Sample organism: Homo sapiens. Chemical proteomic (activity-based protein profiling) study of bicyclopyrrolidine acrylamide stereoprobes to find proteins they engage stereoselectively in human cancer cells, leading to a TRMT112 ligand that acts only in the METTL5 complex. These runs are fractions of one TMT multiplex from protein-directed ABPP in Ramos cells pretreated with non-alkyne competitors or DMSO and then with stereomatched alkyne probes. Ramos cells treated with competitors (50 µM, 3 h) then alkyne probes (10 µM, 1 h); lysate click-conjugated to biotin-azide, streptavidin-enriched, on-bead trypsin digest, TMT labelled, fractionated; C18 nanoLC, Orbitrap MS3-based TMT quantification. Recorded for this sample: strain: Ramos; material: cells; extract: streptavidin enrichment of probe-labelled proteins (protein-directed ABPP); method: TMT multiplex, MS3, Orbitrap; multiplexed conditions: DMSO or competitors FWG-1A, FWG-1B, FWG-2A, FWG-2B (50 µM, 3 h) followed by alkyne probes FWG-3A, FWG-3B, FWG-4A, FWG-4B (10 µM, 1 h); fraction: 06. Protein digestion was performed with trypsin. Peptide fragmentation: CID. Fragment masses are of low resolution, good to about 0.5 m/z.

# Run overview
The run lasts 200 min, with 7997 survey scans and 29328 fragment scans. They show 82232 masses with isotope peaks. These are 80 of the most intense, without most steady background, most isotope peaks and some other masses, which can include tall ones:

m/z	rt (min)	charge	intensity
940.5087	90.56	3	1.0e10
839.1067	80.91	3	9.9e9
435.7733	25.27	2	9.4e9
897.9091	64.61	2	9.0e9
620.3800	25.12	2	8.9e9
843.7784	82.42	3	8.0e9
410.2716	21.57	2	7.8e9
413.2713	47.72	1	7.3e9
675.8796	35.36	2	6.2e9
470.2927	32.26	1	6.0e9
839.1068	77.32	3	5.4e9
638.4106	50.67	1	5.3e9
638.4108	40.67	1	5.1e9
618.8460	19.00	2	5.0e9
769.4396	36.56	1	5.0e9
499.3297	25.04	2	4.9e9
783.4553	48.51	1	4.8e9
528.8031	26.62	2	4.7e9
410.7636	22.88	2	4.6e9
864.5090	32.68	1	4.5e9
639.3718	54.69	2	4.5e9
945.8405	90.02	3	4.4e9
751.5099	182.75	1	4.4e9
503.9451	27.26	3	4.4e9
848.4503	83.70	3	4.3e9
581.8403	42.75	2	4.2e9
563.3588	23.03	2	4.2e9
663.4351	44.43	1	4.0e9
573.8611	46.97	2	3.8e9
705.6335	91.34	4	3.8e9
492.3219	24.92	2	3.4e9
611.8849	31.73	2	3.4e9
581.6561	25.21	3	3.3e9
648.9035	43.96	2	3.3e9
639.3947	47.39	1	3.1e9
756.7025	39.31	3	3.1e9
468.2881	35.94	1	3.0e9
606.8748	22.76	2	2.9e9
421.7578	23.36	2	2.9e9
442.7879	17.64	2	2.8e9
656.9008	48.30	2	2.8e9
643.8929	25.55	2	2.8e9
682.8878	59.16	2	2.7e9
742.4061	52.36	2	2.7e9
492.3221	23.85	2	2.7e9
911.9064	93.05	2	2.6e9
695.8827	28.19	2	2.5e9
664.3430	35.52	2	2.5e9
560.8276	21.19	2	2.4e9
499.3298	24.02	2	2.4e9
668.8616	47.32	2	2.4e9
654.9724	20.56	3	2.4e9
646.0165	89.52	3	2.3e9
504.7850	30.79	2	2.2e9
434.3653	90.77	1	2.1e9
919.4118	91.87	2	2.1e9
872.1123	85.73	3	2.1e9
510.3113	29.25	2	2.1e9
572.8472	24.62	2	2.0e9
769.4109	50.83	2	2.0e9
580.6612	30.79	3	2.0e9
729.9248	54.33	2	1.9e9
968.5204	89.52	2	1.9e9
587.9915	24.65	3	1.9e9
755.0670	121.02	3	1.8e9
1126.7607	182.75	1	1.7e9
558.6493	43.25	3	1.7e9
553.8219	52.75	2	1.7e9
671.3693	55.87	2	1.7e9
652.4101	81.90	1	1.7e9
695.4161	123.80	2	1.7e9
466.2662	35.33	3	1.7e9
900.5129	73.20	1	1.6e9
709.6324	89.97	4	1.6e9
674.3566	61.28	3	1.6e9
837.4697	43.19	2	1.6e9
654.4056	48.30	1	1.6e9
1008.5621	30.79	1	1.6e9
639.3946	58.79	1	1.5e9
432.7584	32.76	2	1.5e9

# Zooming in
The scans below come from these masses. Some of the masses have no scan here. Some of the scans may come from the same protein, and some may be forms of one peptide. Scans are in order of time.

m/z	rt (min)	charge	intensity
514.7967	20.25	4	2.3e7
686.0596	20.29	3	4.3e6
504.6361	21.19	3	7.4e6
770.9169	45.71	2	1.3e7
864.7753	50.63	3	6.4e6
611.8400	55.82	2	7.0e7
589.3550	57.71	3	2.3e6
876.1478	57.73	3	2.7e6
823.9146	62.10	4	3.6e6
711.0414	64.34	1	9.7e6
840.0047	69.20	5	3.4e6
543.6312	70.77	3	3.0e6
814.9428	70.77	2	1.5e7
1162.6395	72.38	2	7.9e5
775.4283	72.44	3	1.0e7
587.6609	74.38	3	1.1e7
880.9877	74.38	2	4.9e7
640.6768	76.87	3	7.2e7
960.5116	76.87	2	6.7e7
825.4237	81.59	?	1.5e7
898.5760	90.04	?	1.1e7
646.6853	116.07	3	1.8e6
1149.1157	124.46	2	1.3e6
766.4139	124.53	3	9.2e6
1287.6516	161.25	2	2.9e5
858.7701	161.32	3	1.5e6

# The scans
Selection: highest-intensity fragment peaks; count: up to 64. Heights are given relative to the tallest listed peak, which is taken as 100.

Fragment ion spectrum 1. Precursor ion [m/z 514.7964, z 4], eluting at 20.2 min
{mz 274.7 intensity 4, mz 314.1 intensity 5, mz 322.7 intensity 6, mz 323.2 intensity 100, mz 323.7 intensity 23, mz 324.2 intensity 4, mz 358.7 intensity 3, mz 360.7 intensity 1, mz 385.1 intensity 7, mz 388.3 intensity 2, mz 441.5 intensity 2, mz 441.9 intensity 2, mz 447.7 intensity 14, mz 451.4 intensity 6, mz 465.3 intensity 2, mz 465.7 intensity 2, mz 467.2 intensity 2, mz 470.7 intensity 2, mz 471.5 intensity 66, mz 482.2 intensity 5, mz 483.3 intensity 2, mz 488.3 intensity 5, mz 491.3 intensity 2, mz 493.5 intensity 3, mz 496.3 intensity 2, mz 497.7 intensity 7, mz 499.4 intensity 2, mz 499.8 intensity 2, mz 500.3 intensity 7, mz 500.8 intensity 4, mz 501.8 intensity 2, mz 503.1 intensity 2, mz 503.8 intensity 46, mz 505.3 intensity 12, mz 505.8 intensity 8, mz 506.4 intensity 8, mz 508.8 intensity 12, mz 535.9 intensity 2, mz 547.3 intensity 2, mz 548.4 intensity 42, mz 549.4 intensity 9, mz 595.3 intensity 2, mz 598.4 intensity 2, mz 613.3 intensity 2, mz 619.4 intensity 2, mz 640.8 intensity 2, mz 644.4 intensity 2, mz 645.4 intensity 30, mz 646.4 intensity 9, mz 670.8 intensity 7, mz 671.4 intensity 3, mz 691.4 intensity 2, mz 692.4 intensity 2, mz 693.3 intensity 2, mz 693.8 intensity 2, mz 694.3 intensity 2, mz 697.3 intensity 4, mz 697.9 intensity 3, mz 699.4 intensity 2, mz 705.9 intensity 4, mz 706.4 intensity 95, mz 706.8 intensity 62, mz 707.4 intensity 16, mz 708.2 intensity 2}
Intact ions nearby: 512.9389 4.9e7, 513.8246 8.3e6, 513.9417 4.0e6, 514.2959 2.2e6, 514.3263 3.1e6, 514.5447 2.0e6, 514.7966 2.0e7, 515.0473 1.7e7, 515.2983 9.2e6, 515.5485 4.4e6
Explained peaks: y1 451.4; y2 548.4; y3 645.4; y3(2+) 323.2; b9(3+) 447.7; b10(2+) 706.4; b10(3+) 471.5; b11(3+) 503.8; b6-H2O(2+) 505.3; y2 M+1 549.4; y3 M+1 646.4
Peptide candidates: {"HSLEQK[TMTpro]PTDAPPK[TMTpro]": 0.99}
Protein: HLA class II histocompatibility antigen gamma chain (CD74, P04233)

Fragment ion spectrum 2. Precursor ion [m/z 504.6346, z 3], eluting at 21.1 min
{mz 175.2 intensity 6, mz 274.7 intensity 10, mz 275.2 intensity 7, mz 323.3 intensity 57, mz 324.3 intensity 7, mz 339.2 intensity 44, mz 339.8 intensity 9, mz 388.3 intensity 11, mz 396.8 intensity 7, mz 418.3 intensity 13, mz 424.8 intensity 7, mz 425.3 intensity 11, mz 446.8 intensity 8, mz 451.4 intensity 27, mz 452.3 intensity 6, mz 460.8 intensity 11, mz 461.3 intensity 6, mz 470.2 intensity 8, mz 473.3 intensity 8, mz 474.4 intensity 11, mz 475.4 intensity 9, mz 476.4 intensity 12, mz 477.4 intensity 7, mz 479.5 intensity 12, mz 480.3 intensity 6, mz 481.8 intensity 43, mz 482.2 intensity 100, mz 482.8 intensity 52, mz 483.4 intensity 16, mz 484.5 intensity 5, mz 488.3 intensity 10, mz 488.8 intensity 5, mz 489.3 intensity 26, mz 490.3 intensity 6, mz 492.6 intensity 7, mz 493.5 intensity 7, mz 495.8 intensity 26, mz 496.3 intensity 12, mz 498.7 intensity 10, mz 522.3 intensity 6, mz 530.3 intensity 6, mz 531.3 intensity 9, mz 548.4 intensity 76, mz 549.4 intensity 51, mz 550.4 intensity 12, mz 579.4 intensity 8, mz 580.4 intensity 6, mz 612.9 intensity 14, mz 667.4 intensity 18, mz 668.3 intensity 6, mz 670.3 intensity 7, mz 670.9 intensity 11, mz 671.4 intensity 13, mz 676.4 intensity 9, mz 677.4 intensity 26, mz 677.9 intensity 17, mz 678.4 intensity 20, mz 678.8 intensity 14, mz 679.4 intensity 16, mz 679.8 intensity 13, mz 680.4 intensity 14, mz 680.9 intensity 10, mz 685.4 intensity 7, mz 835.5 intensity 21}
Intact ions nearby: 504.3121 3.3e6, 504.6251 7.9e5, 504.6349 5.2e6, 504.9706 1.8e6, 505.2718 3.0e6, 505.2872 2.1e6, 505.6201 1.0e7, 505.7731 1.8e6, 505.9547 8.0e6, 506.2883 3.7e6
Explained peaks: y1 451.4; y5 835.5; y5(2+) 418.3; y6(2+) 482.8; b2 548.4; b3 677.4; b3(2+) 339.2; b6(2+) 482.2; b2-H2O 530.3; b7-H2O(2+) 522.3; precursor-H2O(3+) 498.7; y1 M+1 452.3
Peptide candidates: {"[TMTpro]-ENEVSVVK[TMTpro]": 0.90}
Protein: Acetyl-coenzyme A transporter 1 (SLC33A1, O00400)

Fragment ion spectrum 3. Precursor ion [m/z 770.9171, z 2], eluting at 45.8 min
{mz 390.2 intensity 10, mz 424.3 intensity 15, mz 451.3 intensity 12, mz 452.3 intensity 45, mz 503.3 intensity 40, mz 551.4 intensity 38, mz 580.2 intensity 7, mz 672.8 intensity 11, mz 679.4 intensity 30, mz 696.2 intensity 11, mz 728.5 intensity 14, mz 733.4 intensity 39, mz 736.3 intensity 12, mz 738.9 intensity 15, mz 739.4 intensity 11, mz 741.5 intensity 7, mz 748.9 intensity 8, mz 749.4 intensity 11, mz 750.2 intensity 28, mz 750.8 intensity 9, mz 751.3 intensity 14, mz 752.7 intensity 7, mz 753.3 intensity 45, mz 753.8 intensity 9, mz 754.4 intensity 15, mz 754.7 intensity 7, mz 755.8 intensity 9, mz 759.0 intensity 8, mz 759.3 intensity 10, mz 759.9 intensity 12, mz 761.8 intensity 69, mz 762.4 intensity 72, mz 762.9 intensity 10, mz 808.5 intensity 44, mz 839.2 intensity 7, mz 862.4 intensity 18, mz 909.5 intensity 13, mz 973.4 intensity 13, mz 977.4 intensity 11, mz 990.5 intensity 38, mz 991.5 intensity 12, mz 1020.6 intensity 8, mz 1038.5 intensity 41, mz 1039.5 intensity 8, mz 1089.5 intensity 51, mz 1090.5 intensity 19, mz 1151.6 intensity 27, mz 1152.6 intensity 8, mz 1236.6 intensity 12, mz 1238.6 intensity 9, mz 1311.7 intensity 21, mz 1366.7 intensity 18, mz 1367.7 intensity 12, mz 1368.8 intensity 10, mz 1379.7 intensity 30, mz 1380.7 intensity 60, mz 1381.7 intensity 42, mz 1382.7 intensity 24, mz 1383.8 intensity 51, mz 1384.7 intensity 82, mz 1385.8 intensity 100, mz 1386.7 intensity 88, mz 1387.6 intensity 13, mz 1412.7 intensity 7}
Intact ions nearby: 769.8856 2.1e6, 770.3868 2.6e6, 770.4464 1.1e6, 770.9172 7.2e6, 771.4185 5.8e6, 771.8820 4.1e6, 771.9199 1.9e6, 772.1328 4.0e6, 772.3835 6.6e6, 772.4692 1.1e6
Explained peaks: y3 390.2; y4 503.3; y6 733.4; y7 862.4; y8 990.5; y9 1089.5; b1 452.3; b2 551.4; b3 679.4; b4 808.5; b5 909.5; b6 1038.5; b7 1151.6; b8 1238.6; b9 1366.7; y8-NH3 973.4; b6-H2O 1020.6; a1 424.3; precursor-H2O(2+) 762.4; y8 M+1 991.5; b6 M+1 1039.5; y9 M+1 1090.5; b7 M+1 1152.6; b9 M+1 1367.7
Peptide candidates: {"[TMTpro]-FVQETELSQR": 0.99}
Protein: Condensin-2 complex subunit H2 (NCAPH2, Q6IBW4)

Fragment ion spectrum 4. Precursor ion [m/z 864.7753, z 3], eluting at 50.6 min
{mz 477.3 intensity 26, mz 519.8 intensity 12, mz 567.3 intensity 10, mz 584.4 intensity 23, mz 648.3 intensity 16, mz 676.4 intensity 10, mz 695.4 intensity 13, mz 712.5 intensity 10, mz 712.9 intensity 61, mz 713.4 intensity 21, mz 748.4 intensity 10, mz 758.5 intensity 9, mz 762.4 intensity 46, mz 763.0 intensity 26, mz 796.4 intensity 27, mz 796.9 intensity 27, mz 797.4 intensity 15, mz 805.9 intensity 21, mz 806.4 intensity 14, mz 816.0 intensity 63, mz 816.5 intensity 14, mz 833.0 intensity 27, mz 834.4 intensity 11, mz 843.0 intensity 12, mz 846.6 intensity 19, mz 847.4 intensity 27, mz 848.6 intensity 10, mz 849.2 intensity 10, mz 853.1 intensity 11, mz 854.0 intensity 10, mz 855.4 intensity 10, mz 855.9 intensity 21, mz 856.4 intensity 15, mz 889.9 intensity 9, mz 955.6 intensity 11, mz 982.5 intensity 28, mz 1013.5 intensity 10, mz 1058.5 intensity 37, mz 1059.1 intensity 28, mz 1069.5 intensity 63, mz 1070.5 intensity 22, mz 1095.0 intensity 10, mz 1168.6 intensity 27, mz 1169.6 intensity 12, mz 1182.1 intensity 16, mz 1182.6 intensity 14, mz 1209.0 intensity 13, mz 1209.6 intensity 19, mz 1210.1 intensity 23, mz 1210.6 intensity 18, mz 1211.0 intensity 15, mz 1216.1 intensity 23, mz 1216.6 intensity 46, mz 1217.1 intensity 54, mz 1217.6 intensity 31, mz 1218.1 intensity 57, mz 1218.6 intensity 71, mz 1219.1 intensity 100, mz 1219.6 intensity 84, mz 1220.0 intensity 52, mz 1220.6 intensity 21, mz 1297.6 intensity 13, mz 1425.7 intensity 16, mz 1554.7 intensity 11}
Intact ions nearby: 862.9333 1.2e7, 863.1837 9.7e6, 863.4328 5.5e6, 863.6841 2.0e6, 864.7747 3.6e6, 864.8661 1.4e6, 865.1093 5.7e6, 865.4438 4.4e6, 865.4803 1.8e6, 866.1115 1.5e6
Explained peaks: y4 567.3; y5 695.4; y6 796.4; y7 982.5; y8 1069.5; y9 1168.6; y10 1297.6; y11 1425.7; y12 1554.7; y14(2+) 1058.5; b2 477.3; b4(2+) 519.8; b5(2+) 584.4; b6(2+) 648.3; b7(2+) 712.9; b8(2+) 762.4; b9(2+) 805.9; b12(2+) 1013.5; b13(2+) 1095.0; b15(2+) 1210.1; b9-H2O(2+) 796.9; b10-H2O(2+) 889.9; y8 M+1 1070.5; y9 M+1 1169.6
Peptide candidates: {"[TMTpro]-GDK[TMTpro]EEQEVSWTQYTQR": 0.99}
Protein: Rho GTPase-activating protein 4 (ARHGAP4, P98171)

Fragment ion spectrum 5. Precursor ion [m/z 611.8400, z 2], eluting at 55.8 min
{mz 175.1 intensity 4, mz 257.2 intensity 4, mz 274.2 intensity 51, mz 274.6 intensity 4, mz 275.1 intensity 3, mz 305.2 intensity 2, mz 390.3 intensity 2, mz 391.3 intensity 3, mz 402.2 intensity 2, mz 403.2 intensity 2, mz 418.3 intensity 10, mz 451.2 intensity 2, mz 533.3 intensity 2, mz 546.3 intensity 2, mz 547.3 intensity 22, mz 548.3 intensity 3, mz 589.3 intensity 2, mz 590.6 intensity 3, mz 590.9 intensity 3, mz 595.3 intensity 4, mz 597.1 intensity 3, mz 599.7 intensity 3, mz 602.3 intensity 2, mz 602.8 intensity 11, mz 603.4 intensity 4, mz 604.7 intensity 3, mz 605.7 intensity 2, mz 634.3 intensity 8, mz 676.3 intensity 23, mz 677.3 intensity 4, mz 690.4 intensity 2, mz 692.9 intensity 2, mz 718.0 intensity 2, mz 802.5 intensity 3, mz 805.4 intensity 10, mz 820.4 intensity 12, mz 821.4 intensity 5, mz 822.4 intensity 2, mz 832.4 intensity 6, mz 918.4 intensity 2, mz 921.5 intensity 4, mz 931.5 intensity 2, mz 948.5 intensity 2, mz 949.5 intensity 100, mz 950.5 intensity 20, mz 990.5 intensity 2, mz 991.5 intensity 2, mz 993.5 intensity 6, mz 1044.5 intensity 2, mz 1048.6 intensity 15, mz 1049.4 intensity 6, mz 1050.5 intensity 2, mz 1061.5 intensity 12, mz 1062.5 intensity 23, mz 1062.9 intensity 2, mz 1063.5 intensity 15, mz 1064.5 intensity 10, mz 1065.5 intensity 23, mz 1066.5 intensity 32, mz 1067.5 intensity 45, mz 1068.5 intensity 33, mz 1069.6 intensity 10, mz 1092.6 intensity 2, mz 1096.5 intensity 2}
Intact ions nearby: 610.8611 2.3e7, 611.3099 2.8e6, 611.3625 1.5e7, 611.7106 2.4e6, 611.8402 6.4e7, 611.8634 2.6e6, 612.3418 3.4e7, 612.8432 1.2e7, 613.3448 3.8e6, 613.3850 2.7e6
Explained peaks: y1 175.1; y2 274.2; y5 676.3; y6 805.4; b1 418.3; b2 547.3; b3 634.3; b4 820.4; b5 949.5; b6 1048.6; y2-NH3 257.2; b4-H2O 802.5; a1 390.3; a5 921.5; precursor-H2O(2+) 602.8; b2 M+1 548.3; y5 M+1 677.3; b4 M+1 821.4; b5 M+1 950.5; b6 M+1 1049.4
Peptide candidates: {"[TMTpro]-LESWEVR": 0.99}
Protein: Docking protein 3 (DOK3, Q7L591)

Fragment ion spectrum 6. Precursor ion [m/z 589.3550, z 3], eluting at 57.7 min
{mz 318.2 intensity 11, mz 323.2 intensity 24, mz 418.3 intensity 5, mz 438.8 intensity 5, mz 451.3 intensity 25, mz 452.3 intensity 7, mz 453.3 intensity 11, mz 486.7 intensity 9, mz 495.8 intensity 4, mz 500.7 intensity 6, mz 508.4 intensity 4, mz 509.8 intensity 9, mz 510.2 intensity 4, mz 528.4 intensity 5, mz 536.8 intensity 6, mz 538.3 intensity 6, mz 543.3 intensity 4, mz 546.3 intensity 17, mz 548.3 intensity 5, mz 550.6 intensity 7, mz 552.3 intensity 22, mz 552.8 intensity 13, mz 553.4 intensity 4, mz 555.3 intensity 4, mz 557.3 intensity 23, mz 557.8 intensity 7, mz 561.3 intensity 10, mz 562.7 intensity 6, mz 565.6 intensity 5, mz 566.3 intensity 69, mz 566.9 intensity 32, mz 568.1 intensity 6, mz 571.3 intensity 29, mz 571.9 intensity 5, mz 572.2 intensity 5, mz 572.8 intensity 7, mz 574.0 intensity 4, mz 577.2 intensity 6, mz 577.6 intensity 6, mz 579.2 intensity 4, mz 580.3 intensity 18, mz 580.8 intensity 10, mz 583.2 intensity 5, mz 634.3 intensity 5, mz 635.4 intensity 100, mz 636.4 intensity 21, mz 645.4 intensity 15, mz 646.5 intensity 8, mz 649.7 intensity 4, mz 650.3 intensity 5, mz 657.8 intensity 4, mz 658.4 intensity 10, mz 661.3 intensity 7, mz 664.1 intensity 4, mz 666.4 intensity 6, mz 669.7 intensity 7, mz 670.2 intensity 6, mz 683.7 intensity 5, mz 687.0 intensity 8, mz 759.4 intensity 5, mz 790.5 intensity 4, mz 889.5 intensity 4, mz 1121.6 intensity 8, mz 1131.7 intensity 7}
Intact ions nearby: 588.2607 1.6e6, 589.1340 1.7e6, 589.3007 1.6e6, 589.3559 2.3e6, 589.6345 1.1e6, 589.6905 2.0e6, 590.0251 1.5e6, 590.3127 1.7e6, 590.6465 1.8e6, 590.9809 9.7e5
Explained peaks: y1 451.3; y2 538.3; y3 635.4; y3(2+) 318.2; b2 546.3; b3 661.3; b4 790.5; b5(2+) 453.3; b6(2+) 509.8; b7 1131.7; b7(2+) 566.3; b9(2+) 658.4; b2-H2O 528.4; b7-H2O(2+) 557.3; y1 M+1 452.3; y3 M+1 636.4
Peptide candidates: {"LK[TMTpro]DEDLLPSK[TMTpro]": 0.99}
Protein: Leucine carboxyl methyltransferase 1 (LCMT1, Q9UIC8)

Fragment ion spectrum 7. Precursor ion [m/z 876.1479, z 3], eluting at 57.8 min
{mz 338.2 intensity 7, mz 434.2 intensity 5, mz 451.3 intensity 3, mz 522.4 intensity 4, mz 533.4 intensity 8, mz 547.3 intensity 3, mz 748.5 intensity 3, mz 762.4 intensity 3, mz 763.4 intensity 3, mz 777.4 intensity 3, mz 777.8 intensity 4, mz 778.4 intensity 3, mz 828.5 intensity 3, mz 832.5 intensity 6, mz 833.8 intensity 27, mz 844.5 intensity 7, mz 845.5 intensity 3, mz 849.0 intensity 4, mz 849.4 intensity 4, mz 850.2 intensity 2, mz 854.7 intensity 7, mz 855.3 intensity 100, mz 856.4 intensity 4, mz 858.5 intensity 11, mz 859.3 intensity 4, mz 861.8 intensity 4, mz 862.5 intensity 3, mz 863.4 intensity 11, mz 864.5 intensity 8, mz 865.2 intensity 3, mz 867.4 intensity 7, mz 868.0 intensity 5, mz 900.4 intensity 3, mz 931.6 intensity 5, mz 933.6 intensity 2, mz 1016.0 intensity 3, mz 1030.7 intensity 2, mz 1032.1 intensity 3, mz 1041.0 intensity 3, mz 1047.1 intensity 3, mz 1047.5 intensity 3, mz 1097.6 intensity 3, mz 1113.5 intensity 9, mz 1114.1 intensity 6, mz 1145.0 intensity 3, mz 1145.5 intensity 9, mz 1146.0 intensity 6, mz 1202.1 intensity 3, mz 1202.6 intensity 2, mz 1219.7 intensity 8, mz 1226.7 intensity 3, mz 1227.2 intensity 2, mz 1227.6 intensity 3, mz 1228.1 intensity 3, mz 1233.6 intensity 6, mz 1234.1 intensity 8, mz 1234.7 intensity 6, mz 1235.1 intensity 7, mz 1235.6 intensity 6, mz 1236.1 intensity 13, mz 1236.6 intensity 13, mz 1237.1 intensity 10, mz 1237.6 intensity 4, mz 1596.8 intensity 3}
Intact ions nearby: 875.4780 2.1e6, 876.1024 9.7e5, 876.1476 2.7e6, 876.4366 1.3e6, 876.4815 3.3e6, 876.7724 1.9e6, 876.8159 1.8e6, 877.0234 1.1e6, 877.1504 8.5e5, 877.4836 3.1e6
Explained peaks: y4 832.5; y5 931.6; y6 1030.7; y11(2+) 833.8; b1 434.2; b2 547.3; b5 762.4; b6 863.4; b11(2+) 748.5; b12 1596.8; b17(2+) 1226.7; y7-H2O 1113.5; b6 M+1 864.5
Peptide candidates: {"[TMTpro]-ELGSATPEEYNTVVQK[TMTpro]PR": 0.99}
Protein: Serine/threonine-protein kinase ATR (ATR, Q13535)

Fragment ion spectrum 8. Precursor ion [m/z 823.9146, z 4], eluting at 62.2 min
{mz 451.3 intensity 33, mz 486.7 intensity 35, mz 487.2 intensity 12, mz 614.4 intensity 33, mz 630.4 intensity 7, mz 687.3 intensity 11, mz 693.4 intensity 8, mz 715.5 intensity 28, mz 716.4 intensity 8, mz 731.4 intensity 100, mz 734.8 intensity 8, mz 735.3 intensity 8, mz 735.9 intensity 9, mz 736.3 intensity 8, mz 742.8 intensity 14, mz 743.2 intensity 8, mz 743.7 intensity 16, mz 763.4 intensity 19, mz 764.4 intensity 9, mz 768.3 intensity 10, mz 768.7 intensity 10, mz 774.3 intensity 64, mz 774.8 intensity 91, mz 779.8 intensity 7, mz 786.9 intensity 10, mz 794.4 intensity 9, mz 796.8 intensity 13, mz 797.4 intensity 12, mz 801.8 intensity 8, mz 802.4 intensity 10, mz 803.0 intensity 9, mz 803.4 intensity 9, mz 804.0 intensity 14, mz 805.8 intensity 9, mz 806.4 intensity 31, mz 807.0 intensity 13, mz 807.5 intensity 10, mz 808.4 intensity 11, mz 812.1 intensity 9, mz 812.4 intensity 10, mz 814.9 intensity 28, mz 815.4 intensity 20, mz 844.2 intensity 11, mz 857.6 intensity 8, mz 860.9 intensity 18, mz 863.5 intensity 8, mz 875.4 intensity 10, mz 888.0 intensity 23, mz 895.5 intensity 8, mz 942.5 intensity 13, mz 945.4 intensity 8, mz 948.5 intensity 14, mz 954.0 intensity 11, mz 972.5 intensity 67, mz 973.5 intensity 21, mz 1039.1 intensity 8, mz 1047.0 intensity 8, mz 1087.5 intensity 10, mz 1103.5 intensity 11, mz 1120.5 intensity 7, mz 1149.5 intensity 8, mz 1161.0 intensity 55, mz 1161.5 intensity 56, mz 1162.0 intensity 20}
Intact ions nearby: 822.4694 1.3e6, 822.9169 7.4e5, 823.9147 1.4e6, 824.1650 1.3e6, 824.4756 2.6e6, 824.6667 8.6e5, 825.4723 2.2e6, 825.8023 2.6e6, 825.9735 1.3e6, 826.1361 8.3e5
Explained peaks: y1 451.3; y2 614.4; y3 715.5; y4 875.4; y5 972.5; y5(2+) 486.7; y6 1087.5; y11(2+) 786.9; b4 763.4; b8 1149.5; b10(2+) 687.3; b13(2+) 860.9; b15(2+) 954.0; b17(3+) 693.4; b18(2+) 1103.5; b19(2+) 1161.5; b19(3+) 774.3; b3-H2O 630.4; y3 M+1 716.4; b4 M+1 764.4; y5 M+1 973.5
Peptide candidates: {"[TMTpro]-LETDSGLEHSLPHSVGNQDPC[Carbamidomethyl]TYK[TMTpro]": 0.99}
Protein: Uncharacterized protein C15orf39 (C15orf39, Q6ZRI6)

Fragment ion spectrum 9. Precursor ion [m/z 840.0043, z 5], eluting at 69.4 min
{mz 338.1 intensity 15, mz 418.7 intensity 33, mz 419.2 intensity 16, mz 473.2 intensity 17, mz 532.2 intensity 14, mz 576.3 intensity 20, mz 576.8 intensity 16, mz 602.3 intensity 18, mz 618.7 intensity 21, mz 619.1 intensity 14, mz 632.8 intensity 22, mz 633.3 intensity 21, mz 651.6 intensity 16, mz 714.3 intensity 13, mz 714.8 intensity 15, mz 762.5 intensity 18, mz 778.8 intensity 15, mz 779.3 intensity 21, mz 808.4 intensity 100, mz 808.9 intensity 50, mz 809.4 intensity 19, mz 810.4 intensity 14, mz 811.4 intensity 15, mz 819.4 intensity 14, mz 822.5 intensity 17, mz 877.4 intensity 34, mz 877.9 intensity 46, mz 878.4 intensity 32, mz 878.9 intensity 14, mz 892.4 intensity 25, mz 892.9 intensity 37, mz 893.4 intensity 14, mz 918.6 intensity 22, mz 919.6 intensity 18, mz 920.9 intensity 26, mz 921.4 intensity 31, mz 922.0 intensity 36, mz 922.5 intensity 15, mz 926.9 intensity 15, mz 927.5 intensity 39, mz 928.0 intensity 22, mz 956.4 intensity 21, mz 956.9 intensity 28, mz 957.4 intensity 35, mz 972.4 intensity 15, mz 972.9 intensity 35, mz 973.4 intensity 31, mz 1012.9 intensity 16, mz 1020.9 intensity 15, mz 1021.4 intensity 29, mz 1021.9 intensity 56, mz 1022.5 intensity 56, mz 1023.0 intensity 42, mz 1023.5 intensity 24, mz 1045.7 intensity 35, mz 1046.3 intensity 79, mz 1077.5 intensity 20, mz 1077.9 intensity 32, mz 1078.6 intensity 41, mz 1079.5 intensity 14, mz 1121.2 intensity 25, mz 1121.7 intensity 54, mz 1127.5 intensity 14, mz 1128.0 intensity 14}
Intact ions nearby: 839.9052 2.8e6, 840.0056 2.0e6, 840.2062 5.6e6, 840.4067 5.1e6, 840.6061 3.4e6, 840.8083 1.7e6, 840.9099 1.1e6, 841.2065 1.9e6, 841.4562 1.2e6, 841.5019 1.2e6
Explained peaks: y5 473.2; y6 602.3; y8(2+) 418.7; y17(2+) 877.4; y18(2+) 921.4; y19(2+) 956.9; y20(2+) 1020.9; y21(2+) 1077.5; y22(2+) 1127.5; b9(2+) 576.3; b14(2+) 892.4; b16(2+) 1021.9; b17(2+) 1078.6; b27(3+) 1045.7; b29(3+) 1121.2; y8-NH3 819.4; b5 or b11(2+) 714.3; b12(2+) or y15(2+) 778.8; b15(2+) or y27-H2O(3+) 972.4
Peptide candidates: {"[TMTpro]-ASGPPGNEHLYENLC[Carbamidomethyl]VLEASPTLHGGEPEPHEGPGSR": 0.90}
Protein: Docking protein 3 (DOK3, Q7L591)

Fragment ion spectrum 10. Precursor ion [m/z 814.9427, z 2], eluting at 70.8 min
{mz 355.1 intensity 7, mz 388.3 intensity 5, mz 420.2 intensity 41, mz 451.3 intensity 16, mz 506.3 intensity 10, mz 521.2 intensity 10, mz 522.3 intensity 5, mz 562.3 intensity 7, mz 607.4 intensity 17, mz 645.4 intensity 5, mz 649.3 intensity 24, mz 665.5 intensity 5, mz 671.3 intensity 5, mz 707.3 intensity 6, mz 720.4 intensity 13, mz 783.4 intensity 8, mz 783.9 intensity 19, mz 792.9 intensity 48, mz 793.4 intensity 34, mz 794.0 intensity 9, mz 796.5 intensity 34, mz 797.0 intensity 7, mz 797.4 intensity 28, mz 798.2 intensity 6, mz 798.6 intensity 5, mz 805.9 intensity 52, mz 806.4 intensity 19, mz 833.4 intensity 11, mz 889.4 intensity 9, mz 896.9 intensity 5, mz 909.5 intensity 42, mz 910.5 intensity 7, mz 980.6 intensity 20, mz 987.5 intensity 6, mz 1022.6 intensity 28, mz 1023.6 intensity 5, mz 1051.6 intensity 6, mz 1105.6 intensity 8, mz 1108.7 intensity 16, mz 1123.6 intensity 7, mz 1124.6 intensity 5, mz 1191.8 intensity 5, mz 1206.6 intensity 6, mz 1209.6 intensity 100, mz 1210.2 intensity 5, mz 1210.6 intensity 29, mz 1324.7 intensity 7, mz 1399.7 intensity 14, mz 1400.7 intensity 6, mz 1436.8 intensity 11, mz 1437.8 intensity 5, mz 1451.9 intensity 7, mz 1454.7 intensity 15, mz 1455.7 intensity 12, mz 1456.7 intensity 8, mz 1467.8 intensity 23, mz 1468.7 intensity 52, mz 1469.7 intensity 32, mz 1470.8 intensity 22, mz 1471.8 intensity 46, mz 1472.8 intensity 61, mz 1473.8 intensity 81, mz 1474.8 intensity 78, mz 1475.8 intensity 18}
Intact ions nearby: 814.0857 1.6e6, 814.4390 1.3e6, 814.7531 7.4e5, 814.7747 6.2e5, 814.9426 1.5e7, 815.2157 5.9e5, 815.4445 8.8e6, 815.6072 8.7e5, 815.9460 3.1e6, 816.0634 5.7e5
Explained peaks: y4 506.3; y5 607.4; y6 720.4; y7 833.4; y8 980.6; y9 1051.6; y10 1108.7; y11 1209.6; b1 420.2; b2 521.2; b4 649.3; b5 796.5; b6 909.5; b7 1022.6; b8 1123.6; b11 1454.7; y3-NH3 388.3; y11-H2O 1191.8; b8-H2O 1105.6; b9-H2O 1206.6; b11-H2O 1436.8; precursor-H2O(2+) 805.9; b6 M+1 910.5; b7 M+1 1023.6; b8 M+1 1124.6; b11 M+1 1455.7
Peptide candidates: {"[TMTpro]-DTGAFLLTTTER": 0.99}
Protein: Docking protein 3 (DOK3, Q7L591)

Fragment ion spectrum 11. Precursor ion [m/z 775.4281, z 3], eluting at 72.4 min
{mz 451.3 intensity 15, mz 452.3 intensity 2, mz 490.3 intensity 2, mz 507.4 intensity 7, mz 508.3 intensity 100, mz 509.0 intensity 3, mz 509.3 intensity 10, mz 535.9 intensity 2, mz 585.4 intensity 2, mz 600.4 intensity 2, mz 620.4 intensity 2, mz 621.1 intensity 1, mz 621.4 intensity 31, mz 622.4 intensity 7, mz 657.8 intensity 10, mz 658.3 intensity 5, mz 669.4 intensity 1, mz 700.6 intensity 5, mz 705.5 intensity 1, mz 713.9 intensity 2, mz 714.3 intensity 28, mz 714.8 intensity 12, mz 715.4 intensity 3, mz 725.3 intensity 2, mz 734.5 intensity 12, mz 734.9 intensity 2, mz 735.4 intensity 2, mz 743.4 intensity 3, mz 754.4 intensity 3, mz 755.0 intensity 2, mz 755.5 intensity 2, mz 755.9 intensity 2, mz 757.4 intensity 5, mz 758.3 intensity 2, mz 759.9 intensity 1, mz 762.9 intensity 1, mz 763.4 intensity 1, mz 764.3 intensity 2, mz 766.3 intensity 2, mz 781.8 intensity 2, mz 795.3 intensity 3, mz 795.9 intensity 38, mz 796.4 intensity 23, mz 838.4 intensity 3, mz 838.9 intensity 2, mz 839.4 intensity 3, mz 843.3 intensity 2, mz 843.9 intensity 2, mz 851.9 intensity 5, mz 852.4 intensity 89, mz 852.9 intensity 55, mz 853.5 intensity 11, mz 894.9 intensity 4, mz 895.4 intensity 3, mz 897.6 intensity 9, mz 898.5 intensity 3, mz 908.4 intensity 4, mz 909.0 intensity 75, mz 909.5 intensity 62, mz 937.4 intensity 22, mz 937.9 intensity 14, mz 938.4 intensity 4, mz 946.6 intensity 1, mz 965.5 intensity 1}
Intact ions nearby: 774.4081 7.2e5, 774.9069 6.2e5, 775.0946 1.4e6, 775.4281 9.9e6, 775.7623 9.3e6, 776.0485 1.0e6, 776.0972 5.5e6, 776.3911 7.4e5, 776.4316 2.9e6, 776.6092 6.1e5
Explained peaks: y1 451.3; y2 508.3; y3 621.4; y4 734.5; y5 897.6; b7(2+) 535.9; b8(2+) 600.4; b9(2+) 657.8; b10(2+) 714.3; b11(2+) 795.9; b12(2+) 852.4; b13(2+) 909.0; b14(2+) 937.9; y1 M+1 452.3; y3 M+1 622.4; y5 M+1 898.5
Peptide candidates: {"[TMTpro]-HLNQGTDEDIYLLGK[TMTpro]": 0.99}
Protein: Beta-galactoside alpha-2,6-sialyltransferase 1 (ST6GAL1, P15907)

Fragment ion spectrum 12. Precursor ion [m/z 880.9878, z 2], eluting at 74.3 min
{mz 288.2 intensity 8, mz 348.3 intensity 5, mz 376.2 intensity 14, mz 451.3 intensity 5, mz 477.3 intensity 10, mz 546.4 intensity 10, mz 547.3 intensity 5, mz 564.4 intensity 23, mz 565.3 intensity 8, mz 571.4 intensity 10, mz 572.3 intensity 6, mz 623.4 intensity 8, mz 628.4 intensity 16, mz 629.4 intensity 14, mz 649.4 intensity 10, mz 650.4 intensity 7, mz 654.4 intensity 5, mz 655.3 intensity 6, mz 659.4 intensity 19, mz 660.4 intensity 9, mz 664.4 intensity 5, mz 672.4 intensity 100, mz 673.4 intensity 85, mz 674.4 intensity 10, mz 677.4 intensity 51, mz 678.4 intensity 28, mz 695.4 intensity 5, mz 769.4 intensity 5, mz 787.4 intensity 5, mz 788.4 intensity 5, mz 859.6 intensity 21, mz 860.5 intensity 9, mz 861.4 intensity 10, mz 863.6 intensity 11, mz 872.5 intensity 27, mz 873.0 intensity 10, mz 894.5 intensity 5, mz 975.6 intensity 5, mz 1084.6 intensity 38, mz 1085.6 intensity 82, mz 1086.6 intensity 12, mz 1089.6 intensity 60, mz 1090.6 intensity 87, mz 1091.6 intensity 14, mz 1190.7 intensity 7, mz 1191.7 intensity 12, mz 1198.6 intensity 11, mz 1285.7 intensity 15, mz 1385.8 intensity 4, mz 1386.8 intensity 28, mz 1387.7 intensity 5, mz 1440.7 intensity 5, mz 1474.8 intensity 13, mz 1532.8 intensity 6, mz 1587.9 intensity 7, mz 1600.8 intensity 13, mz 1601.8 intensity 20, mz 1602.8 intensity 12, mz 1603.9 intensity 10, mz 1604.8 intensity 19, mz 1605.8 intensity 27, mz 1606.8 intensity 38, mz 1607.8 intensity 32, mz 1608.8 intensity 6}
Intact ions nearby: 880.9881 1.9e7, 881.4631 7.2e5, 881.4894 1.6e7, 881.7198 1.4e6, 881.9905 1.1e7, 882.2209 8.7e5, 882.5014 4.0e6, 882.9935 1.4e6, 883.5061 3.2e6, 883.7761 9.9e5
Explained peaks: y2 288.2; y5 571.4; y6 672.4; y7 787.4; y10 1084.6; y13 1385.8; b1 376.2; b2 477.3; b3 564.4; b4 677.4; b6 861.4; b8 1089.6; b9 1190.7; y6-H2O 654.4; y6-NH3 655.3; y7-H2O 769.4; b3-H2O 546.4; b4-H2O 659.4; a1 348.3; a4 649.4; b3-H2O M+1 547.3; b3 M+1 565.3; b4-H2O M+1 660.4; b4 M+1 678.4
Peptide candidates: {"[TMTpro]-ATSLPSLDTPGELR": 0.99}
Protein: Docking protein 3 (DOK3, Q7L591)

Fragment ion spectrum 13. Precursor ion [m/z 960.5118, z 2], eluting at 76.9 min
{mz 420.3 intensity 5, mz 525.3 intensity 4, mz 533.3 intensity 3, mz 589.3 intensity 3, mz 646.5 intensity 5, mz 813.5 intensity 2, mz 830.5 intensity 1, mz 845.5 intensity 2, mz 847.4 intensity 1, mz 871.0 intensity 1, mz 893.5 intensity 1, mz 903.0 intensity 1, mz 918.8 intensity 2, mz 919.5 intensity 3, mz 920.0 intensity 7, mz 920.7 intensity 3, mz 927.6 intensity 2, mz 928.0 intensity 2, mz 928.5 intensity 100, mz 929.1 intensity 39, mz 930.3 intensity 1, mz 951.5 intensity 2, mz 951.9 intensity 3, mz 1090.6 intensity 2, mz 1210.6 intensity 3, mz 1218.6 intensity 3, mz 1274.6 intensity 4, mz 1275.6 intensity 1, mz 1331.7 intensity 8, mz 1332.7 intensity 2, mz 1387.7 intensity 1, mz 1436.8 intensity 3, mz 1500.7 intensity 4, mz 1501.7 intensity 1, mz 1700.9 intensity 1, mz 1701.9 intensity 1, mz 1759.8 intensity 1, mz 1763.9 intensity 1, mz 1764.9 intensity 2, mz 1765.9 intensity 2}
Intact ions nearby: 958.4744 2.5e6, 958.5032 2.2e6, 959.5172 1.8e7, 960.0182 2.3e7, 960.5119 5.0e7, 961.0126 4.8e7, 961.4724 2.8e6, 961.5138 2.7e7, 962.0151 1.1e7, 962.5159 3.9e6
Explained peaks: y5 589.3; y11 1274.6; y13 1500.7; b1 420.3; b2 533.3; b3 646.5; b7 1090.6; b8 1218.6; b9 1331.7; precursor-H2O(2+) 951.5; y11 M+1 1275.6; b9 M+1 1332.7; y13 M+1 1501.7
Peptide candidates: {"[TMTpro]-DLISNNEQLPM[Oxidation]LGR": 0.99}
Protein: HLA class II histocompatibility antigen gamma chain (CD74, P04233)

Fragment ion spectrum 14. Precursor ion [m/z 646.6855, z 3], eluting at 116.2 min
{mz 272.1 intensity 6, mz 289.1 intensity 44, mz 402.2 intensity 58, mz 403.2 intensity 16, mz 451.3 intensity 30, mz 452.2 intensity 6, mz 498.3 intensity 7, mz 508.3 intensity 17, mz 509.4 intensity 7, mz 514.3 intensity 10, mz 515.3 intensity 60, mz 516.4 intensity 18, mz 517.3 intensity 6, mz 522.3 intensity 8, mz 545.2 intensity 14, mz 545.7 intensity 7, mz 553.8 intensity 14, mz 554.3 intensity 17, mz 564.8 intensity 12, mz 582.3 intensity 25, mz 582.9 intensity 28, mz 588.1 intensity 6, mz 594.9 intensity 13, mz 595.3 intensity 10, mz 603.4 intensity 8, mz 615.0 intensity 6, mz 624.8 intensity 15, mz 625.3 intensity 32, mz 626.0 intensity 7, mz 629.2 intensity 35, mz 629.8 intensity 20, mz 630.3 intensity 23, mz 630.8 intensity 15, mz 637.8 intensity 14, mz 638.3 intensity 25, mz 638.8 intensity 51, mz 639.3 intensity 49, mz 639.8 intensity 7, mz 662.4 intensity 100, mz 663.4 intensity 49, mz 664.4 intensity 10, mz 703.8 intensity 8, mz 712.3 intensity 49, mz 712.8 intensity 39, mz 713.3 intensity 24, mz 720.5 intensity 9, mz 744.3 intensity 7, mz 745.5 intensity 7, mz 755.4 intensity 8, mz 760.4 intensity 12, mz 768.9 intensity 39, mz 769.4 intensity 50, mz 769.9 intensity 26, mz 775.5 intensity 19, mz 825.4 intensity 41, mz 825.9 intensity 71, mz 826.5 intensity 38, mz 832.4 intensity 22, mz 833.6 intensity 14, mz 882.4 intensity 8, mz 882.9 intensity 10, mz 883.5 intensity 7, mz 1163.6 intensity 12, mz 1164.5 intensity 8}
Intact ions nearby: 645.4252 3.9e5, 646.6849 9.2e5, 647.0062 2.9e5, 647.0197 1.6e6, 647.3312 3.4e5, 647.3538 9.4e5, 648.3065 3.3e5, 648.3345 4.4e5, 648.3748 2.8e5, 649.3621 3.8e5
Explained peaks: y2 289.1; y3 402.2; y4 515.3; y5 662.4; y6 775.5; y7 832.4; y9(2+) 545.7; b6 720.5; b10(2+) 553.8; b11 1163.6; b11(2+) 582.3; b12(2+) 638.8; b13(2+) 712.3; b14(2+) 769.4; b15(2+) 825.9; b16(2+) 882.9; y2-NH3 272.1; y4-NH3 498.3; b12-H2O(2+) 629.8; y3 M+1 403.2; y4 M+1 516.4; y5 M+1 663.4; y7 M+1 833.6; b11 M+1 1164.5
Peptide candidates: {"DQHLLLGAEEGIFILNR": 0.99}
Protein: Mitogen-activated protein kinase kinase kinase kinase 1 (MAP4K1, Q92918)

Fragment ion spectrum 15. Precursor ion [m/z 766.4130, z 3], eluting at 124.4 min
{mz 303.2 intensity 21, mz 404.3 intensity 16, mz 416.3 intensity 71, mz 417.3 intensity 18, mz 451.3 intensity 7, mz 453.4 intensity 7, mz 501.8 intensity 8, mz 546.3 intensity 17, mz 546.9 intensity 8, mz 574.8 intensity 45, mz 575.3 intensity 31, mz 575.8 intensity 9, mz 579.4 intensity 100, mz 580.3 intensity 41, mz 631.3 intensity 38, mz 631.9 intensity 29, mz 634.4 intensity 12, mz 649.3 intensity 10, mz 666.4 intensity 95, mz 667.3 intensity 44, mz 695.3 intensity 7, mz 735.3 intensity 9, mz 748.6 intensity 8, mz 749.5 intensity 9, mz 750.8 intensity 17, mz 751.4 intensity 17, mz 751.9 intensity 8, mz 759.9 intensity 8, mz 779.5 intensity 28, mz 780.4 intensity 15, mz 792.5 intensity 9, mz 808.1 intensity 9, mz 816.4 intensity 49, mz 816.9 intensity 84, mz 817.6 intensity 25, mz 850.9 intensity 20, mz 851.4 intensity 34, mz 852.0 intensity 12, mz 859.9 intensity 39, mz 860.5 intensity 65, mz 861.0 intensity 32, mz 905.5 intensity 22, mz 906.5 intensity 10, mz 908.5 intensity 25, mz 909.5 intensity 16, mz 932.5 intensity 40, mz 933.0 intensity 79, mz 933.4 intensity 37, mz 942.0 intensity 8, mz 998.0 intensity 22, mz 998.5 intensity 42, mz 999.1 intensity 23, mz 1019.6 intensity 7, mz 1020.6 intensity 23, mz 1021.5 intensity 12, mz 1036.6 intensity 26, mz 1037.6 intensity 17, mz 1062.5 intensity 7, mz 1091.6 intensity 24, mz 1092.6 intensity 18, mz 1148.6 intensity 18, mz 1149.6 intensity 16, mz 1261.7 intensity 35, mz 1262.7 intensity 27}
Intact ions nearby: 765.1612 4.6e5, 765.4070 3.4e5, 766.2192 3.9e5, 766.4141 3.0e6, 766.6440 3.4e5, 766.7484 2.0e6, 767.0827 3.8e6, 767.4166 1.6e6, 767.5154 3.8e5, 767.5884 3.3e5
Explained peaks: y2 303.2; y3 416.3; y4 579.4; y5 666.4; y6 779.5; y7 908.5; y8 1036.6; b1 404.3; b3 634.4; b4 735.3; b5 792.5; b6 905.5; b6(2+) 453.4; b7 1020.6; b8 1091.6; b9 1148.6; b9(2+) 574.8; b10 1261.7; b10(2+) 631.3; b11(2+) 695.3; b12(2+) 759.9; b13(2+) 816.9; b14(2+) 860.5; b15(2+) 942.0; b16(2+) 998.5; b17(2+) 1062.5; y5-NH3 649.3; y8-NH3 1019.6; b14-H2O(2+) 850.9; b15-H2O(2+) 932.5; y3 M+1 417.3; y4 M+1 580.3; y5 M+1 667.3; y6 M+1 780.4; b6 M+1 906.5; y7 M+1 909.5; b7 M+1 1021.5; y8 M+1 1037.6; b8 M+1 1092.6; b10 M+1 1262.7
Peptide candidates: {"[TMTpro]-VTETGLDAGLQELSYLQR": 0.99}
Protein: F-box/LRR-repeat protein 12 (FBXL12, Q9NXK8)

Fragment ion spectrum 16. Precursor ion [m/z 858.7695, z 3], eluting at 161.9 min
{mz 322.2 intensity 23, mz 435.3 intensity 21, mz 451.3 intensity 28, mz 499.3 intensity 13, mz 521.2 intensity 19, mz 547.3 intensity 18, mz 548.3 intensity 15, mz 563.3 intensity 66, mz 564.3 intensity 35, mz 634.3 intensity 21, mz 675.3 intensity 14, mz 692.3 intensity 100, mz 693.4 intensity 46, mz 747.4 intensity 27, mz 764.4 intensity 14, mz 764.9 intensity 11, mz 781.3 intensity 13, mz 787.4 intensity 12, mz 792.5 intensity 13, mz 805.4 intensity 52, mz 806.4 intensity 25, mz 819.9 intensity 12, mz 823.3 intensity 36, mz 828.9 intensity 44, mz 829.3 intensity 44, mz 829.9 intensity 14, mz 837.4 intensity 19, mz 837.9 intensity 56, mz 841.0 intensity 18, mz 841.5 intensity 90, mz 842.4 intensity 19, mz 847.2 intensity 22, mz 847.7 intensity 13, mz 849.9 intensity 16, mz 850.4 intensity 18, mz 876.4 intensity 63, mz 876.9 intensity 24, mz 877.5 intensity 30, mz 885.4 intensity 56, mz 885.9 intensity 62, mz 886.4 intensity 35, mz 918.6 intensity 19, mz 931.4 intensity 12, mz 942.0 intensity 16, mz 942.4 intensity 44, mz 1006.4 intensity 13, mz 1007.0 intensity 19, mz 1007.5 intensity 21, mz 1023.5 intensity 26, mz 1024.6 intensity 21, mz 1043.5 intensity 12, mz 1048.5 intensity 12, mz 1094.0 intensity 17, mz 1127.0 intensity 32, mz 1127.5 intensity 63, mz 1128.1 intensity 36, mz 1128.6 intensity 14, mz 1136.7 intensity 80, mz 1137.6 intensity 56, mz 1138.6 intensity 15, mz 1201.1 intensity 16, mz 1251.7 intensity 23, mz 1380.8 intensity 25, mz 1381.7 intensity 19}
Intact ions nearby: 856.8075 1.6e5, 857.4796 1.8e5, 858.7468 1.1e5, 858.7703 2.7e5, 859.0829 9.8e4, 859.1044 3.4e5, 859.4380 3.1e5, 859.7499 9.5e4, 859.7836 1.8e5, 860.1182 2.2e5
Explained peaks: y2 322.2; y3 435.3; y4 563.3; y5 692.3; y6 805.4; y7 918.6; y13(2+) 849.9; b2 547.3; b3 634.3; b4 747.4; b6 1023.5; b7 1136.7; b8 1251.7; b9 1380.8; b10(2+) 764.4; b11(2+) 828.9; b12(2+) 885.9; b13(2+) 942.4; b14(2+) 1007.0; b16(2+) 1127.5; b17(2+) 1201.1; y5-NH3 675.3; y6-H2O 787.4; y13-H2O(2+) 841.0; b11-H2O(2+) 819.9; b5 or b12-H2O(2+) 876.4; y5 M+1 693.4; y6 M+1 806.4; b6 M+1 1024.6; b7 M+1 1137.6; b9 M+1 1381.7
Peptide candidates: {"[TMTpro]-IESLEFLDEM[Oxidation]ELLEQLM[Oxidation]R": 0.99}
Protein: Leucine carboxyl methyltransferase 1 (LCMT1, Q9UIC8)

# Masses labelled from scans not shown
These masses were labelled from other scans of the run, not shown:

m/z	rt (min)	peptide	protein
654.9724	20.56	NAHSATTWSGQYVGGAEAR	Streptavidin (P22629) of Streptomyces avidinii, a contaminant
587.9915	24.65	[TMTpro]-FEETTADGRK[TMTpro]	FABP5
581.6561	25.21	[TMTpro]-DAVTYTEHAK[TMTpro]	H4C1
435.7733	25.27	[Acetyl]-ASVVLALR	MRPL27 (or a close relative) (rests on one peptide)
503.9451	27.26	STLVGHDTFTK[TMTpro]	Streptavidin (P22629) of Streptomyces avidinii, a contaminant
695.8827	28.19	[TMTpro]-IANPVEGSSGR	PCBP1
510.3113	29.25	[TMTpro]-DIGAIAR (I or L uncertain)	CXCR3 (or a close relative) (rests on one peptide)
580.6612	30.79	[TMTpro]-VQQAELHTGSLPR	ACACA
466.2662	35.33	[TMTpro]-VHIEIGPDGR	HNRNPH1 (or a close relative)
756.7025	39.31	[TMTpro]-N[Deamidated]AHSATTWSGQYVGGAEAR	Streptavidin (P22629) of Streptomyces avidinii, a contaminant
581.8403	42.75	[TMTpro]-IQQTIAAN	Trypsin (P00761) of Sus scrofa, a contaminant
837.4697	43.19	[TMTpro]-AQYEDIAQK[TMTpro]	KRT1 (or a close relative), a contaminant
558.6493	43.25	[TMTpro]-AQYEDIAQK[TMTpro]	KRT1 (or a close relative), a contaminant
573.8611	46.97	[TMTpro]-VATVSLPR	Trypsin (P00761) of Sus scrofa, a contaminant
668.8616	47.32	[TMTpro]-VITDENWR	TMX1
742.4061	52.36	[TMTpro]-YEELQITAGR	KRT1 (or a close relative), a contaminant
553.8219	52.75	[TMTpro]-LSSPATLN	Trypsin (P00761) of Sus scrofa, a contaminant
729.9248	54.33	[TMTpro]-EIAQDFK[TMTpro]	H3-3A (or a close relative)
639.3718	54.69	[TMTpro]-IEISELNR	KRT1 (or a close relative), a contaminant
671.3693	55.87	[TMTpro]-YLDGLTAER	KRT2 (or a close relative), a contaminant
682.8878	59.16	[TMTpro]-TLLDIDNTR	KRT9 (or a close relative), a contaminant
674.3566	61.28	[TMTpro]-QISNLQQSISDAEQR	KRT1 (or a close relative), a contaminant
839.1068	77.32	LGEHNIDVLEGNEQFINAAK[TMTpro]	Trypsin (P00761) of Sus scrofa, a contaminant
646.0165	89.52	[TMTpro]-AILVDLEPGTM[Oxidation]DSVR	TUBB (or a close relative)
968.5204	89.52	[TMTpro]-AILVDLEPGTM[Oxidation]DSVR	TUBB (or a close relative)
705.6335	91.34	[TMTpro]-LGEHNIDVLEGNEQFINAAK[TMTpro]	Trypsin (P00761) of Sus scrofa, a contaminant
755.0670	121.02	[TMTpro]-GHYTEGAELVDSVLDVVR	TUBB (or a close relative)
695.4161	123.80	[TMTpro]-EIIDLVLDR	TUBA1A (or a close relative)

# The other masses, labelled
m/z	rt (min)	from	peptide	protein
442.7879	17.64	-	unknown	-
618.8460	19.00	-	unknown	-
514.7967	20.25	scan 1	HSLEQK[TMTpro]PTDAPPK[TMTpro]	CD74
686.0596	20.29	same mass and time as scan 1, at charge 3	HSLEQK[TMTpro]PTDAPPK[TMTpro]	CD74
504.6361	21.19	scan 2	[TMTpro]-ENEVSVVK[TMTpro]	SLC33A1
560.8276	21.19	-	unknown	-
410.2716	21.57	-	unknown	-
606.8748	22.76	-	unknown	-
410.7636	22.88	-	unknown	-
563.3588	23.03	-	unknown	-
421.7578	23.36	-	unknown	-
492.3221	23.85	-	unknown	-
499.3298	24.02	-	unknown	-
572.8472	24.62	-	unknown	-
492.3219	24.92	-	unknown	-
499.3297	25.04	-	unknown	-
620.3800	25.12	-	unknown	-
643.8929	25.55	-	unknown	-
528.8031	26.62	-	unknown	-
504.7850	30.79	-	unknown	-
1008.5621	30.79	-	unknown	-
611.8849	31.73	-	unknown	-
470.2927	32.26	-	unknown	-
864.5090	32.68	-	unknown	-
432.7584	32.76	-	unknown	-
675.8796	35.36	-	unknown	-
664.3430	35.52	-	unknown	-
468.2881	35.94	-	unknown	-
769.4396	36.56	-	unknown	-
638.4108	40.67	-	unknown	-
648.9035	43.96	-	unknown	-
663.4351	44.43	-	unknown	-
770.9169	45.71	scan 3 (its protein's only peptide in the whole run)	[TMTpro]-FVQETELSQR	NCAPH2 (rests on one peptide)
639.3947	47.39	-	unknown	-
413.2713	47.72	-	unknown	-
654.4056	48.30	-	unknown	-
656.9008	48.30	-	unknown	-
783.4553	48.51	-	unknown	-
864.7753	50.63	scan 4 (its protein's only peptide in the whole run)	[TMTpro]-GDK[TMTpro]EEQEVSWTQYTQR	ARHGAP4 (rests on one peptide)
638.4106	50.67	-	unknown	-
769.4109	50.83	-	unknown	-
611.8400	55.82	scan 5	[TMTpro]-LESWEVR	DOK3
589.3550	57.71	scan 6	LK[TMTpro]DEDLLPSK[TMTpro]	LCMT1
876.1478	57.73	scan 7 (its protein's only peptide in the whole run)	[TMTpro]-ELGSATPEEYNTVVQK[TMTpro]PR	ATR (rests on one peptide)
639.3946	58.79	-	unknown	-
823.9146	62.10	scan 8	[TMTpro]-LETDSGLEHSLPHSVGNQDPC[Carbamidomethyl]TYK[TMTpro]	C15orf39
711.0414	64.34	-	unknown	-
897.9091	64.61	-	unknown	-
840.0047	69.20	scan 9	[TMTpro]-ASGPPGNEHLYENLC[Carbamidomethyl]VLEASPTLHGGEPEPHEGPGSR	DOK3
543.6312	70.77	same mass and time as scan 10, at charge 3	[TMTpro]-DTGAFLLTTTER	DOK3
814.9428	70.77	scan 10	[TMTpro]-DTGAFLLTTTER	DOK3
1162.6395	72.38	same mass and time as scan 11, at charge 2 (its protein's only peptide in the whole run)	[TMTpro]-HLNQGTDEDIYLLGK[TMTpro]	ST6GAL1 (rests on one peptide)
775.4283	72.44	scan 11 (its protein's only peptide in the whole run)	[TMTpro]-HLNQGTDEDIYLLGK[TMTpro]	ST6GAL1 (rests on one peptide)
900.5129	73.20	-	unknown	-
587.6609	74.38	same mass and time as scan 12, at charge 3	[TMTpro]-ATSLPSLDTPGELR	DOK3
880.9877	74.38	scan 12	[TMTpro]-ATSLPSLDTPGELR	DOK3
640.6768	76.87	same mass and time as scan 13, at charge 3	[TMTpro]-DLISNNEQLPM[Oxidation]LGR	CD74
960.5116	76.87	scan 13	[TMTpro]-DLISNNEQLPM[Oxidation]LGR	CD74
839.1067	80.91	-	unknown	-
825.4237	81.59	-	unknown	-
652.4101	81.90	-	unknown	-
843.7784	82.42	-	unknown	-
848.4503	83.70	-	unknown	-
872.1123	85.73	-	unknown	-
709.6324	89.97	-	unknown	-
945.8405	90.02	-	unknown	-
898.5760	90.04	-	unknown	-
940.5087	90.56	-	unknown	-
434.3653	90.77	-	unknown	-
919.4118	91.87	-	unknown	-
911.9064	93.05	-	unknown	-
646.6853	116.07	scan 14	DQHLLLGAEEGIFILNR	MAP4K1
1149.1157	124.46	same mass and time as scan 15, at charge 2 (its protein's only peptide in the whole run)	[TMTpro]-VTETGLDAGLQELSYLQR	FBXL12 (rests on one peptide)
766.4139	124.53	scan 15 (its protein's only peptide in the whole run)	[TMTpro]-VTETGLDAGLQELSYLQR	FBXL12 (rests on one peptide)
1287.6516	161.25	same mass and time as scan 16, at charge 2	[TMTpro]-IESLEFLDEM[Oxidation]ELLEQLM[Oxidation]R	LCMT1
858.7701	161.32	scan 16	[TMTpro]-IESLEFLDEM[Oxidation]ELLEQLM[Oxidation]R	LCMT1
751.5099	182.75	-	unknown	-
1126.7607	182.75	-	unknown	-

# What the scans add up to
- Scans 1 and 13: 2 peptides of HLA class II histocompatibility antigen gamma chain (CD74, P04233). These scans cover residues 22-35 and 196-208 of its 296 residues.
- Scans 5, 9, 10 and 12: 4 peptides of Docking protein 3 (DOK3, Q7L591). These scans cover residues 99-105, 147-158, 328-341 and 388-424 of its 496 residues.
- Scans 6 and 16: 2 peptides of Leucine carboxyl methyltransferase 1 (LCMT1, Q9UIC8). These scans cover residues 108-117 and 296-313 of its 334 residues.